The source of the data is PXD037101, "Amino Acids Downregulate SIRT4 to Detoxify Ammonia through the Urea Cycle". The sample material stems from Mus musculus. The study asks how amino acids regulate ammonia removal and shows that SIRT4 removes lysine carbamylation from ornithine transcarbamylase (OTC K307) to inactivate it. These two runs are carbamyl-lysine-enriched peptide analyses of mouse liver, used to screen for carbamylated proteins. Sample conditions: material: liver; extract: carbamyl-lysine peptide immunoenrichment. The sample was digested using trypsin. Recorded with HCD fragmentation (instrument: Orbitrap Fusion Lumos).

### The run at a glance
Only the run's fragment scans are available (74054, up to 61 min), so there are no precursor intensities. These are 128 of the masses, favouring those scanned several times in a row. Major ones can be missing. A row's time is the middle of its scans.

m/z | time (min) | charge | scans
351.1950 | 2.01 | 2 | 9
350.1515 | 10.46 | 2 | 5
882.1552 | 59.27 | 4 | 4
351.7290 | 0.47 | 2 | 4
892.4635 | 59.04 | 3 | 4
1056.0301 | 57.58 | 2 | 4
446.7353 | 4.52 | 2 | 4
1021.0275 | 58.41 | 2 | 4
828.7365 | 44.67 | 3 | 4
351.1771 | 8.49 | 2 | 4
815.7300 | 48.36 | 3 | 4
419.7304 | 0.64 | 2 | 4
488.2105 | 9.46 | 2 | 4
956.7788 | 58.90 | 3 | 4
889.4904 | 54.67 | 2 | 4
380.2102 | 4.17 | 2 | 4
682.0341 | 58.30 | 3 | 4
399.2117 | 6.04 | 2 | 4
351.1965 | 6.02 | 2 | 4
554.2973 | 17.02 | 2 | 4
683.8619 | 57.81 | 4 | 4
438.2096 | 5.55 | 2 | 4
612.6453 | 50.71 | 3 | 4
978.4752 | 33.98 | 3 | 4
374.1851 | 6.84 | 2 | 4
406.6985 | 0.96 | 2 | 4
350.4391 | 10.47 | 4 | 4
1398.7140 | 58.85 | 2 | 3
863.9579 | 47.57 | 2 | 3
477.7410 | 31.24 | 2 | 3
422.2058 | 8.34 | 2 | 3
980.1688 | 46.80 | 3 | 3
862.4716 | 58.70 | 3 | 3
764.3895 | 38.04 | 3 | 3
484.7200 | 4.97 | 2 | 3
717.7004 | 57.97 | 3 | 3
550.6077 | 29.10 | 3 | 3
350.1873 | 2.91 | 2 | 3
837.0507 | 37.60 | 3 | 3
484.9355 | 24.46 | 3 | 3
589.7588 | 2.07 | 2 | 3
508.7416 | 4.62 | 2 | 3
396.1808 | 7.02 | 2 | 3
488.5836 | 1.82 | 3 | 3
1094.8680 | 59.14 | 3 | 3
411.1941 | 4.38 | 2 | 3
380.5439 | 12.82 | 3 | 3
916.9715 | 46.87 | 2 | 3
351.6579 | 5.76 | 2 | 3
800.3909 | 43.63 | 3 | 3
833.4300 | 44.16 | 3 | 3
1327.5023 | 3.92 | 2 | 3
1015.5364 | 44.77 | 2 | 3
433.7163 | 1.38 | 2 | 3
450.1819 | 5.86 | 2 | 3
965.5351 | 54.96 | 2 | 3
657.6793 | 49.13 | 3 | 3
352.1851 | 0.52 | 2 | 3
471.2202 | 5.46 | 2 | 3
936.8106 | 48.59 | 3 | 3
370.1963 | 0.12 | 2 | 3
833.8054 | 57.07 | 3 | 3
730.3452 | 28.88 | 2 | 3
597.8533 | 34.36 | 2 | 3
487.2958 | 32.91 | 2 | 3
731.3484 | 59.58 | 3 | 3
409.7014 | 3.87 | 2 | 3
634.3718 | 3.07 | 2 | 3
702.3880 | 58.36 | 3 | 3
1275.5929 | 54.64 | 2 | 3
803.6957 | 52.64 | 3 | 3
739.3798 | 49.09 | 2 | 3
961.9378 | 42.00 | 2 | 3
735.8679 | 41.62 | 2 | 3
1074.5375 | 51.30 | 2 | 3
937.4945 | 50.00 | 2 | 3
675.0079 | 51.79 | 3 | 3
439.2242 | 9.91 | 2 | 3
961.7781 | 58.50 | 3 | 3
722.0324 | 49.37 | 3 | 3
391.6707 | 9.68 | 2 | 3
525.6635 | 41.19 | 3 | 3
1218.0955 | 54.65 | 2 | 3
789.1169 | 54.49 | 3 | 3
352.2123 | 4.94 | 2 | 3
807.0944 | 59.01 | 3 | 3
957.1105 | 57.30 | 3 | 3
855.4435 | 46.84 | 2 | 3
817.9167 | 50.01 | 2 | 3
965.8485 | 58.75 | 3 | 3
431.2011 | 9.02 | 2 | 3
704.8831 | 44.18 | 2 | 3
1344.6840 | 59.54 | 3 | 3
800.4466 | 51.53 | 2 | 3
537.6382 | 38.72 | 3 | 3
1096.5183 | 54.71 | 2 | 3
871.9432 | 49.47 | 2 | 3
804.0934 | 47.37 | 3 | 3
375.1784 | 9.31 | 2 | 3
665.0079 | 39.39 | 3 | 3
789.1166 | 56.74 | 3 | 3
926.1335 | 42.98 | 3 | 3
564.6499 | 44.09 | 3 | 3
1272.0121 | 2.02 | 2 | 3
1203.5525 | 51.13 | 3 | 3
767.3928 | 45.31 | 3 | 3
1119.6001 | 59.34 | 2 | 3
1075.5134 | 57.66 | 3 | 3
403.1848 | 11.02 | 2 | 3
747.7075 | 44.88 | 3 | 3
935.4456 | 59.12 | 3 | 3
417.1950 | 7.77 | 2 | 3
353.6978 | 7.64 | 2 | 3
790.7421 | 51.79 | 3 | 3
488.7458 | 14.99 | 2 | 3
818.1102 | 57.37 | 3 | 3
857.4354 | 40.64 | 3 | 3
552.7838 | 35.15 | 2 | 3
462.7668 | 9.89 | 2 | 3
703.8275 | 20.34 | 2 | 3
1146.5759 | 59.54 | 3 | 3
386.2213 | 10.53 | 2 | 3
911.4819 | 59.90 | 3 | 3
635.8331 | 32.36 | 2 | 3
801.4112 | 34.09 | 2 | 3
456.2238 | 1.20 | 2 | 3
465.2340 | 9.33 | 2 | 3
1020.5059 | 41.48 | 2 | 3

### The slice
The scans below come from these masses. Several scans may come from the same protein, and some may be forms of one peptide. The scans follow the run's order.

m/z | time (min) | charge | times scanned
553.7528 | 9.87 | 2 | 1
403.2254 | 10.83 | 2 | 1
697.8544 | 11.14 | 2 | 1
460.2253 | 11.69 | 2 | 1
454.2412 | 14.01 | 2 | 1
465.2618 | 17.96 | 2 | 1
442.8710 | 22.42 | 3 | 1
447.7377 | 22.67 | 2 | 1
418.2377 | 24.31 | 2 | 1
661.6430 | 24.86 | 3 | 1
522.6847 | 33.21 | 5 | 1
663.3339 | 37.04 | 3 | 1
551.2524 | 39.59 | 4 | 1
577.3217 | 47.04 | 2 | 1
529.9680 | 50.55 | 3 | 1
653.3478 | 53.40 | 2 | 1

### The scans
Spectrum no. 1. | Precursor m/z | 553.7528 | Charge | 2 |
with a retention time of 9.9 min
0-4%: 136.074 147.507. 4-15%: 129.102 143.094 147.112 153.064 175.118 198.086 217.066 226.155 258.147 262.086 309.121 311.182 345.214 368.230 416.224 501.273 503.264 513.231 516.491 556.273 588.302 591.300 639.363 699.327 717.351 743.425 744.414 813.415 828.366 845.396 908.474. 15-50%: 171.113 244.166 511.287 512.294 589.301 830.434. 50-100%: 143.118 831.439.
Ion assignments: no assignments
ID: none found

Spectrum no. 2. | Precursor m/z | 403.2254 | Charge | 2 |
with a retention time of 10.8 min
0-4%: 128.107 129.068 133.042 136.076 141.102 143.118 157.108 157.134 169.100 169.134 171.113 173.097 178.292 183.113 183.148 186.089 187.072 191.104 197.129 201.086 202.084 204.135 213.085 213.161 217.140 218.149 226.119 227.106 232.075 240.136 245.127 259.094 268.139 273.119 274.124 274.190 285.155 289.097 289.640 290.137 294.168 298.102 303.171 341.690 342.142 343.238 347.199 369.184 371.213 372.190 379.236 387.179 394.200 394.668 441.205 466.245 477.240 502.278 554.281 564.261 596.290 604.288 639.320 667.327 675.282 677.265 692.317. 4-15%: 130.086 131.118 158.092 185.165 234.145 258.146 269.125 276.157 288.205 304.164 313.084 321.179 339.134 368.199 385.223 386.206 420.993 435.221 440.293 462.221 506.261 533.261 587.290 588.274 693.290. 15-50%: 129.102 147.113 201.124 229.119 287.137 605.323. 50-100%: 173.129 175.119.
Ion assignments: y1 at 147.113; y2 at 234.145; y3 at 321.179; y4 at 435.221; y5 at 506.261; y6 at 605.323; y6++ at 303.171; b2 at 201.124; y1-H2O at 129.102; y1-NH3 at 130.086; b2-H2O at 183.113; a2 at 173.129; internal-ANS at 273.119; internal-VAN at 285.155; internal-VANS at 372.190
ID: SIVANSSK
Chance of being right: 99%
Runners-up: nothing close

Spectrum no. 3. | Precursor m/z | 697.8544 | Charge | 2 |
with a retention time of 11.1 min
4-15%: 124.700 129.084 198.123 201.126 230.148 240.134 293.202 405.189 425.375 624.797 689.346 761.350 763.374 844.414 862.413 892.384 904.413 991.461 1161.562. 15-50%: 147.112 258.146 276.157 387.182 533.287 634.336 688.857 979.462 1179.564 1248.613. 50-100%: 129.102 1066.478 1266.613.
Ion assignments: y1 at 147.112; y2 at 276.157; y3 at 405.189; y4 at 533.287; y5 at 634.336; y6 at 763.374; y8 at 979.462; y9 at 1066.478; y10 at 1179.564; y11 at 1266.613; b7 at 761.350; b8 at 862.413; b11 at 1248.613; b11++ at 624.797; y1-H2O at 129.102; y2-H2O at 258.146; y3-H2O at 387.182; y10-H2O at 1161.562; b2-H2O at 198.123; b8-H2O at 844.414; p-H2O++ at 688.857; p-NH3++ at 689.346; internal-TK at 230.148
ID: KSLSSEETKEEK
Chance of being right: 99%
Runners-up: nothing close

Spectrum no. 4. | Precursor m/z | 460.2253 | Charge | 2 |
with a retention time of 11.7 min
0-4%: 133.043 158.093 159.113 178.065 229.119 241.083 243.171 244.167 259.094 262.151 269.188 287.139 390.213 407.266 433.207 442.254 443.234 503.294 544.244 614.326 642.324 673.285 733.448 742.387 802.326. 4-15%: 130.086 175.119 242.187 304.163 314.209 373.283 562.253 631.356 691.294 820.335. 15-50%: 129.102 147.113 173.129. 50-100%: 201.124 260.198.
Ion assignments: y1 at 175.119; y2 at 262.151; y3 at 390.213; y4 at 503.294; y5 at 631.356; y1-NH3 at 158.093; y5-NH3 at 614.326; y6-NH3 at 742.387; a1 at 133.043
ID: C[+57.0215]QQLQSR
Chance of being right: 90%
Runners-up: nothing close

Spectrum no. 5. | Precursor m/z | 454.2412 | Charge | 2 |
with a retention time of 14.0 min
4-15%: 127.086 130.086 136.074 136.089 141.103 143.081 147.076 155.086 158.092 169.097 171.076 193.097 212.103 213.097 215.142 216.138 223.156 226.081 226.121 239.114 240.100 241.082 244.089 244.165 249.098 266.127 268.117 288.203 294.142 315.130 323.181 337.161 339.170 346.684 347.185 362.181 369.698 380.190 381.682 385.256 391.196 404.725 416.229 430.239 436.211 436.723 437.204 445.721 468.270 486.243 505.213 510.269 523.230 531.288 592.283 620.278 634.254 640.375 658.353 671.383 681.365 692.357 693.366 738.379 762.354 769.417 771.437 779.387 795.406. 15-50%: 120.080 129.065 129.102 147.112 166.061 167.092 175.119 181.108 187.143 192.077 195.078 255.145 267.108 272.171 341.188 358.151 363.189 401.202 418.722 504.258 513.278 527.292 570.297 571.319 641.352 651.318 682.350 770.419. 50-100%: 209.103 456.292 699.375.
Ion assignments: y1 at 175.119; y2 at 272.171; y3 at 385.256; y4 at 456.292; y5 at 571.319; y6 at 699.375; y7++ at 418.722; b2 at 209.103; b3 at 337.161; b5 at 523.230; y1-NH3 at 158.092; y2-NH3 at 255.145; y6-H2O at 681.365; y6-NH3 at 682.350; y6-H2O++ at 341.188; b5-H2O at 505.213; a2 at 181.108; internal-QDA at 315.130
ID: AHQDALPR
Chance of being right: 99%
Runners-up: nothing close

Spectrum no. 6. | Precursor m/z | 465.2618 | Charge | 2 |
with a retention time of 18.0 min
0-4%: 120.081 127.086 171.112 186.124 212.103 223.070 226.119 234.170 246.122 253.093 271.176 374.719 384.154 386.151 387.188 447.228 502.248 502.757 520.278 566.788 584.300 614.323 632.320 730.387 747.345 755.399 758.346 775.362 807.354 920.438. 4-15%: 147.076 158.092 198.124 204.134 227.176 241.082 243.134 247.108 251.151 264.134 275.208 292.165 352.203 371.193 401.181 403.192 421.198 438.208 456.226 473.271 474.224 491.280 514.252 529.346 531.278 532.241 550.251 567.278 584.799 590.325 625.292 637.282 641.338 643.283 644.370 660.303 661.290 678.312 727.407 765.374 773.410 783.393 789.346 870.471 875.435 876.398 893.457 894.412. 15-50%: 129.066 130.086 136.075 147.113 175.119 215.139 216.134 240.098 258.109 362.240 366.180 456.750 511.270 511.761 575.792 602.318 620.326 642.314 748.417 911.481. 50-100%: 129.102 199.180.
Ion assignments: y1 at 175.119; y4 at 529.346; y5 at 644.370; y6 at 773.410; b3 at 401.181; b4 at 514.252; b5 at 642.314; b6 at 755.399; y1-NH3 at 158.092; y2-NH3 at 271.176; b3-NH3 at 384.154; b5-NH3 at 625.292; a5 at 614.323; a6 at 727.407; p-NH3++ at 456.750
ID: REDIQIR
Chance of being right: 90%
Runners-up: nothing close

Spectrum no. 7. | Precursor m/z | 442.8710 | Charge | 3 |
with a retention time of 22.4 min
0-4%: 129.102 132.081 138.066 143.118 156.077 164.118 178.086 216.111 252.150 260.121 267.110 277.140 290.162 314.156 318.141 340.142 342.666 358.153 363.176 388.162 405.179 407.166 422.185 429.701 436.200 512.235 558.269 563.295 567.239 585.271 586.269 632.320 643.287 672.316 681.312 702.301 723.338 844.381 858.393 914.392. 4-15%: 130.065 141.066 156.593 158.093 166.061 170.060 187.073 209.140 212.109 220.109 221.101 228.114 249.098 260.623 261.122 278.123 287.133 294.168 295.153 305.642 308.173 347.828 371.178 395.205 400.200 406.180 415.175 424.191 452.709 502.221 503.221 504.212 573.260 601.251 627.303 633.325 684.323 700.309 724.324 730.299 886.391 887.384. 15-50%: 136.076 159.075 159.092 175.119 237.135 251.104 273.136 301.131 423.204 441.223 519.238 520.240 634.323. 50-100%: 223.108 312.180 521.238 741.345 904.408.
Ion assignments: y1 at 175.119; y2 at 312.180; y2++ at 156.593; y3 at 441.223; y4 at 627.303; y4++ at 314.156; y5 at 684.323; y5++ at 342.666; y6 at 741.345; y6++ at 371.178; y7 at 904.408; y7++ at 452.709; y8++ at 521.238; y8+++ at 347.828; b2 at 187.073; b4 at 423.204; b5 at 586.269; b6 at 643.287; b7 at 700.309; b8 at 886.391; y1-NH3 at 158.093; y2-H2O at 294.168; y2-NH3 at 295.153; y3-NH3 at 424.191; y3-H2O++ at 212.109; y4-NH3++ at 305.642; y6-H2O at 723.338; y6-NH3 at 724.324; y7-NH3 at 887.384; y8-H2O++ at 512.235; a2 at 159.075; a4 at 395.205; a5 at 558.269; a7 at 672.316; a8 at 858.393; internal-VH-CO at 209.140; internal-VH at 237.135; internal-EH-H2O at 249.098; internal-EH at 267.110; internal-HY-CO at 273.136; internal-HY at 301.131; internal-AVH at 308.173; internal-HYG at 358.153; internal-VHY at 400.200; internal-HYGG at 415.175; Y immonium at 136.076; W immonium at 159.092
ID: DAVHYGGWEHR
Chance of being right: 99%
Runners-up: nothing close

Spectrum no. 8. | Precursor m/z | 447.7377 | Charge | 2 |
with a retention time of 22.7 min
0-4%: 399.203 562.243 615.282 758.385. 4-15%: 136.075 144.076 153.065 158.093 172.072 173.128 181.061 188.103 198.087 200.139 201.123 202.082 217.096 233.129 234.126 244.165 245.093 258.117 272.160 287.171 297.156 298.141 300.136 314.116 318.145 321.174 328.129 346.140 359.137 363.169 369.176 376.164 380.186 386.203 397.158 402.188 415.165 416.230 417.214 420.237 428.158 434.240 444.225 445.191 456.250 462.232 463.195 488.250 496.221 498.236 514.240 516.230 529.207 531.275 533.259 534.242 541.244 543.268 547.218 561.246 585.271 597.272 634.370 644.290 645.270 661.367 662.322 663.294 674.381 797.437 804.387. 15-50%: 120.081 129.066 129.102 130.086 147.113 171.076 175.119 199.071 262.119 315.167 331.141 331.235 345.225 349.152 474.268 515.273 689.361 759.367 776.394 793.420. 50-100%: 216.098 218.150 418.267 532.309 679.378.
Ion assignments: y1 at 147.113; y2 at 218.150; y3 at 331.235; y4 at 418.267; y5 at 532.309; y6 at 679.378; y7 at 793.420; b2 at 216.098; b3 at 363.169; y1-H2O at 129.102; y1-NH3 at 130.086; y2-H2O at 200.139; y2-NH3 at 201.123; y6-H2O at 661.367; y7-NH3 at 776.394; b2-H2O at 198.087; b2-NH3 at 199.071; b3-NH3 at 346.140; b5-NH3 at 547.218; a2 at 188.103; internal-NS at 202.082; internal-NF-CO at 234.126; internal-NF at 262.119; internal-SLA at 272.160; internal-NSL-H2O at 297.156; internal-NSL at 315.167; internal-FNS-H2O at 331.141; internal-FNS at 349.152; internal-NFN at 376.164; internal-NSLA at 386.203; internal-FNSL at 462.232; internal-NFNS at 463.195; F immonium at 120.081
ID: TNFNSLAK
Chance of being right: 99%
Runners-up: nothing close

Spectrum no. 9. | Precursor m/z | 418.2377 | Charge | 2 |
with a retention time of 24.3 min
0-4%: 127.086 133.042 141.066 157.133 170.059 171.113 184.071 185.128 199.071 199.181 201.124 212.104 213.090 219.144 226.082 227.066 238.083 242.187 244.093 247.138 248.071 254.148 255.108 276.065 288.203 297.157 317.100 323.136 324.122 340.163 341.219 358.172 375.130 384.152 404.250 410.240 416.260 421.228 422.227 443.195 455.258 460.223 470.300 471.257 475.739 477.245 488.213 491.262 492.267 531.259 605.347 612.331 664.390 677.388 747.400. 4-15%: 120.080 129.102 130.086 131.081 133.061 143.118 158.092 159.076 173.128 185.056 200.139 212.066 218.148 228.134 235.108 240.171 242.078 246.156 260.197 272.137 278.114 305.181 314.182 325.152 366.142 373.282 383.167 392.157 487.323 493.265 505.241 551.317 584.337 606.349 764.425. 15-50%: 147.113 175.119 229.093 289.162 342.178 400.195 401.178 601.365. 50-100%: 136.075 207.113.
Ion assignments: y1 at 147.113; y2 at 260.197; y3 at 373.282; y4 at 487.323; y5 at 601.365; y6 at 764.425; b2 at 235.108; y1-H2O at 129.102; y1-NH3 at 130.086; y2-H2O at 242.187; y4-NH3 at 470.300; y5-NH3 at 584.337; y6-NH3 at 747.400; a2 at 207.113; internal-NLI at 341.219; internal-NNL at 342.178; internal-YNN at 392.157; internal-NNLI at 455.258; internal-YNNL at 505.241; Y immonium at 136.075
ID: AYNNLIK
Chance of being right: 99%
Runners-up: nothing close

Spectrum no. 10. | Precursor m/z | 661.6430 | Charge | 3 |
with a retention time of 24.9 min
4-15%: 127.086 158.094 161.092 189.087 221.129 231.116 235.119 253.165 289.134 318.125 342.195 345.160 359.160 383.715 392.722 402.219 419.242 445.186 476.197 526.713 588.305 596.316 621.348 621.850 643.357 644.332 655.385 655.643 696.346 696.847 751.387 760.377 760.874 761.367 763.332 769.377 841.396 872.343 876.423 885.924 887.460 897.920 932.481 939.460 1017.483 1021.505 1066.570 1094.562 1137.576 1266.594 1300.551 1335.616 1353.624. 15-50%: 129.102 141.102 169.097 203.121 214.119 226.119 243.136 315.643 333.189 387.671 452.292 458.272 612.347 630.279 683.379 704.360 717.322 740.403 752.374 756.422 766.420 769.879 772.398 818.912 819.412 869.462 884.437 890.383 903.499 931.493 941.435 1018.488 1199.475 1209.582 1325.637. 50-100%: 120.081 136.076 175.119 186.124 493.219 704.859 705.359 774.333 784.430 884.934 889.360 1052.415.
Ion assignments: y1 at 175.119; y3 at 333.189; y4 at 493.219; y5 at 630.279; y5++ at 315.643; y6 at 717.322; y6++ at 359.160; y7 at 774.333; y7++ at 387.671; y8 at 889.360; y8++ at 445.186; y9 at 1052.415; y9++ at 526.713; y10 at 1199.475; y11 at 1300.551; y13++ at 763.332; y15++ at 897.920; y16++ at 941.435; b2 at 189.087; b4 at 458.272; b6 at 683.379; b6++ at 342.195; b7 at 784.430; b7++ at 392.722; b8 at 931.493; b9 at 1094.562; b10 at 1209.582; b11 at 1266.594; b12 at 1353.624; y1-NH3 at 158.094; y4-NH3 at 476.197; y8-NH3 at 872.343; b4-NH3++ at 221.129; b7-H2O at 766.420; b7-H2O++ at 383.715; b12-H2O at 1335.616; a2 at 161.092; a6 at 655.385; a8 at 903.499; a9 at 1066.570; p-H2O+++ at 655.643; internal-PQ at 226.119; F immonium at 120.081; Y immonium at 136.076
ID: TSLRPQTFYDGSHC[+57.0215]SAR
Chance of being right: 99%
Runners-up: nothing close

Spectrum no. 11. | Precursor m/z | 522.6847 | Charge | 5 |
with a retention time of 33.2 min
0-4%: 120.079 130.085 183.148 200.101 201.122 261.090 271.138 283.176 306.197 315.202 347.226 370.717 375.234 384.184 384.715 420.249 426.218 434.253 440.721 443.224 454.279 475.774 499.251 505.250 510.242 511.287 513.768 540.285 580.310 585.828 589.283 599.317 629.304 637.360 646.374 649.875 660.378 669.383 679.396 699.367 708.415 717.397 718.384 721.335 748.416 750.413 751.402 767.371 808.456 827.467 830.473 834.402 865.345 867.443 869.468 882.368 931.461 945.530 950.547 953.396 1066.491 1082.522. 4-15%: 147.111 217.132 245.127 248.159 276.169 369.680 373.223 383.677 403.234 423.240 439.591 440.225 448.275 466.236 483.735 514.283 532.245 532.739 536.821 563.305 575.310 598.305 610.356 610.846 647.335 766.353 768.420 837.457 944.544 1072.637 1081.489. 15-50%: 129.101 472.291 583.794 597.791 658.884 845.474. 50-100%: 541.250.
Ion assignments: no assignments
ID: unknown

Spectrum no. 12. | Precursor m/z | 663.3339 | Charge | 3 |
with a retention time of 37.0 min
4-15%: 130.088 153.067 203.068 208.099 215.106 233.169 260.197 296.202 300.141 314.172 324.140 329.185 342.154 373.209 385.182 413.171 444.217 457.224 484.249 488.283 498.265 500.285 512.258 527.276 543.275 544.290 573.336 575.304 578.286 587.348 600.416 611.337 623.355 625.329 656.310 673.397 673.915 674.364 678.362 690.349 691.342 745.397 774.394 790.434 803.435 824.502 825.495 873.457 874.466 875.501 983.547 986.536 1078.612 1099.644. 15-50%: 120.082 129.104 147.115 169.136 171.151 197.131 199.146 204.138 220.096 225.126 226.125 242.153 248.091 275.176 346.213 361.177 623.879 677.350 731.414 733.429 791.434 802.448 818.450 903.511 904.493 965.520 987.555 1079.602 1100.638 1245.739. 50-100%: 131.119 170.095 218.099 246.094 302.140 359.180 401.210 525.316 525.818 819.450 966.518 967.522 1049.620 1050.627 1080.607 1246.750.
Ion assignments: no assignments
ID: unidentified

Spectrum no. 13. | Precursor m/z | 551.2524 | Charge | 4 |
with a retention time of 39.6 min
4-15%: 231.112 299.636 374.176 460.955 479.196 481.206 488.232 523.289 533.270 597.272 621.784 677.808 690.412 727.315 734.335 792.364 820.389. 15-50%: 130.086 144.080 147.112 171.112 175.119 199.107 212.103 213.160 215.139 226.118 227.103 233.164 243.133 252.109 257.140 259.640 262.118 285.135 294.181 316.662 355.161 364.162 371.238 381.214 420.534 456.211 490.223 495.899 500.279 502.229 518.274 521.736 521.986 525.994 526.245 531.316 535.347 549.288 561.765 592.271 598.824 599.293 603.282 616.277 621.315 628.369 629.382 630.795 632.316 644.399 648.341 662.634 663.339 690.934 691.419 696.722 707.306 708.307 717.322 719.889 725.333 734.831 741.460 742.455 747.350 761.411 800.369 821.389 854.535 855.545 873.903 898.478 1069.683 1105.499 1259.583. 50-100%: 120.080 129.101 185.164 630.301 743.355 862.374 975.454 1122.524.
Ion assignments: y1 at 147.112; y2 at 294.181; y3 at 381.214; y4 at 518.274; y4++ at 259.640; y5 at 632.316; y5++ at 316.662; y6 at 747.350; y6++ at 374.176; y7 at 862.374; y8 at 975.454; y8++ at 488.232; y9 at 1122.524; y9++ at 561.765; y10 at 1259.583; y10++ at 630.301; y10+++ at 420.534; y12++ at 743.355; y12+++ at 495.899; y13++ at 800.369; y14++ at 873.903; y17++++ at 525.994; b2 at 199.107; b4 at 456.211; b5 at 603.282; b6 at 717.322; y1-H2O at 129.101; y1-NH3 at 130.086; y9-NH3 at 1105.499; y10-NH3++ at 621.784; y12-H2O++ at 734.335; y12-NH3++ at 734.831; a2 at 171.112; internal-PQE at 355.161; internal-PEH at 364.162; internal-PQEF at 502.229; internal-PQEFN at 616.277; F immonium at 120.080; y17++++ iso1 at 526.245
ID: TPQEFNPEHFLDDNHSFK
Chance of being right: 99%
Runners-up: nothing close
Probably co-isolated: IPEHDLDPNVTIILKEPVR (4+), giving y1 at 175.119; y3 at 371.238; b5 at 592.271; y6 at 741.460; b7 at 820.389

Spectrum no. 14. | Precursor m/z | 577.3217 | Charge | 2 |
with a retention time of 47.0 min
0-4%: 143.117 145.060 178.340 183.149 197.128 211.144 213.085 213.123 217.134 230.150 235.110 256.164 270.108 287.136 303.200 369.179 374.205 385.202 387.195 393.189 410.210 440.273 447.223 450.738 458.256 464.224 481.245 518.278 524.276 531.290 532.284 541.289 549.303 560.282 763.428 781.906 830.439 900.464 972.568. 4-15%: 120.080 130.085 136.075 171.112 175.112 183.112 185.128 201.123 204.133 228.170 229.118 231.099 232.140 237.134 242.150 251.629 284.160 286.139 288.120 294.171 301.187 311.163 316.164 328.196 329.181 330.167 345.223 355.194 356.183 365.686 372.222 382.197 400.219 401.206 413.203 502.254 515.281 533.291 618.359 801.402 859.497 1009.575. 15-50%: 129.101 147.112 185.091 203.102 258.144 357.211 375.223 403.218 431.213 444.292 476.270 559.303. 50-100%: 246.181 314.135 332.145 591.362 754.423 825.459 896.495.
Ion assignments: y2 at 232.140; y3 at 345.223; y4 at 444.292; y5 at 591.362; y6 at 754.423; y7 at 825.459; y8 at 896.495; y9 at 1009.575; b2 at 145.060; b3 at 258.144; b4 at 329.181; b5 at 400.219; y3-NH3 at 328.196; a3 at 230.150; a4 at 301.187; a5 at 372.222; internal-GLA at 242.150; internal-LAA at 256.164; internal-YFV at 410.210; internal-AYFV at 481.245; F immonium at 120.080; Y immonium at 136.075
ID: SGLAAYFVLGR
Chance of being right: 99%
Runners-up: nothing close

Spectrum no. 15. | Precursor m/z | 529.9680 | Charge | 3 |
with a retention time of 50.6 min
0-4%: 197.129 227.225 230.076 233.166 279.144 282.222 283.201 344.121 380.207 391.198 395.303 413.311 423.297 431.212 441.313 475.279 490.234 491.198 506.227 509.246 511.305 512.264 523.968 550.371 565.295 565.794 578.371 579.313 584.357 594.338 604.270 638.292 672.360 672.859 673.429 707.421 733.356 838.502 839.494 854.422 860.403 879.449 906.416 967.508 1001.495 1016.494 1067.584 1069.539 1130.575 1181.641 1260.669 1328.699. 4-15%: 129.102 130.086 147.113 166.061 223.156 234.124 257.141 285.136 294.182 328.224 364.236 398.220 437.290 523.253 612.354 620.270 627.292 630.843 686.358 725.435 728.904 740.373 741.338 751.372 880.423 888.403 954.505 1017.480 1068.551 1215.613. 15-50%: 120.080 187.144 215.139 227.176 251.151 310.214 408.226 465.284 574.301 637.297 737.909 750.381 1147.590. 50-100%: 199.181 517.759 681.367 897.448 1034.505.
Ion assignments: y1 at 147.113; y2 at 294.182; y3 at 408.226; y4 at 523.253; y5 at 637.297; y6 at 750.381; y7 at 897.448; y8 at 1034.505; y8++ at 517.759; y9 at 1147.590; y9++ at 574.301; y10 at 1260.669; y10++ at 630.843; y11++ at 681.367; y12++ at 737.909; b2 at 227.176; b3 at 328.224; b4 at 441.313; y1-H2O at 129.102; y1-NH3 at 130.086; y3-NH3 at 391.198; y4-NH3 at 506.227; y5-NH3 at 620.270; y6-NH3 at 733.356; y7-H2O at 879.449; y7-NH3 at 880.423; y8-H2O at 1016.494; y8-NH3 at 1017.480; y8-NH3++ at 509.246; y9-NH3 at 1130.575; y9-H2O++ at 565.295; y9-NH3++ at 565.794; y11-H2O++ at 672.360; y11-NH3++ at 672.859; y12-H2O++ at 728.904; b3-H2O at 310.214; b4-H2O at 423.297; a2 at 199.181; a4 at 413.311; p-H2O+++ at 523.968; internal-LT-CO at 187.144; internal-LT-H2O at 197.129; internal-LT at 215.139; internal-IH-CO at 223.156; internal-ND at 230.076; internal-IH at 251.151; internal-HF-CO at 257.141; internal-HF at 285.136; internal-NDN at 344.121; internal-IIH at 364.236; internal-IHF at 398.220; internal-TIIH at 465.284; internal-FIND at 490.234; internal-IIHF at 511.305; internal-HFIN at 512.264; F immonium at 120.080
ID: LLTIIHFINDNFK
Chance of being right: 99%
Runners-up: nothing close

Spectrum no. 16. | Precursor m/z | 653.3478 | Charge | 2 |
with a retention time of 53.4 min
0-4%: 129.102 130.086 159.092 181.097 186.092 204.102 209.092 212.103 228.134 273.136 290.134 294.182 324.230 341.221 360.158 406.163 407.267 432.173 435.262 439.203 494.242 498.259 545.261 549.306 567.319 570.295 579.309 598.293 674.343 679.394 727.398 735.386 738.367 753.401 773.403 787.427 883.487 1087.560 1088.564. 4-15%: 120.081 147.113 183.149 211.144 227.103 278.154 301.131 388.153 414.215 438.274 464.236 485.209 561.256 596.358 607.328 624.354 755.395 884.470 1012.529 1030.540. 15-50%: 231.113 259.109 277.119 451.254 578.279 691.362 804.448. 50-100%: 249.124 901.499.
Ion assignments: y1 at 147.113; y2 at 294.182; b5++ at 301.131; b9 at 1012.529; y1-H2O at 129.102; y1-NH3 at 130.086; F immonium at 120.081
ID: KMDPEALQVFK
Chance of being right: 45%
Runners-up: nothing close
Probably co-isolated: EFEPLLNWMK (2+), giving b2 at 277.119; y2 at 278.154; b3 at 406.163; y3 at 464.236; y4 at 578.279; y5 at 691.362; y6 at 804.448; y7 at 901.499; y8 at 1030.540

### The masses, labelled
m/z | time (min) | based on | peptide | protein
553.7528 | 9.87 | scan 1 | no label | -
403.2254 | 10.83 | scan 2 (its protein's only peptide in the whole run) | SIVANSSK | Washc5 (rests on one peptide)
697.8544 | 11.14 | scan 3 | KSLSSEETKEEK | Sra1
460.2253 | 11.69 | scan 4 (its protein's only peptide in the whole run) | C[+57.0215]QQLQSR | Srgap2 (rests on one peptide)
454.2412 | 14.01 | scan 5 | AHQDALPR | Crat
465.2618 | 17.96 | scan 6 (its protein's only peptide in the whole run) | REDIQIR | C2cd2 (rests on one peptide)
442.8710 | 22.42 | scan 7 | DAVHYGGWEHR | Ganab
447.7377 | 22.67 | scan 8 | TNFNSLAK | Abhd11
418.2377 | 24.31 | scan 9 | AYNNLIK | Crat
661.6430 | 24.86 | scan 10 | TSLRPQTFYDGSHC[+57.0215]SAR | Mtap
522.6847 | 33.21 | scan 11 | no label | -
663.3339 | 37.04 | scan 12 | no label | -
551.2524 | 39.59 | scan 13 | TPQEFNPEHFLDDNHSFK | Cyp2f2
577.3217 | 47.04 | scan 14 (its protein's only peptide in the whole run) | SGLAAYFVLGR | Cmtm6 (rests on one peptide)
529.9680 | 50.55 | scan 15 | LLTIIHFINDNFK | Cyp2f2
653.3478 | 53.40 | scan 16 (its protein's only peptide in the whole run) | KMDPEALQVFK (only a guess) | Asb1, if the peptide is right (rests on one peptide)

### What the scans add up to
- Scans 5 and 9: 2 peptides of Carnitine O-acetyltransferase (Crat, P47934). These scans cover residues 30-37 and 262-268 of its 626 residues.
- Scans 13 and 15: 2 peptides of Cytochrome P450 2F2 (Cyp2f2, P33267). These scans cover residues 195-207 and 404-421 of its 491 residues.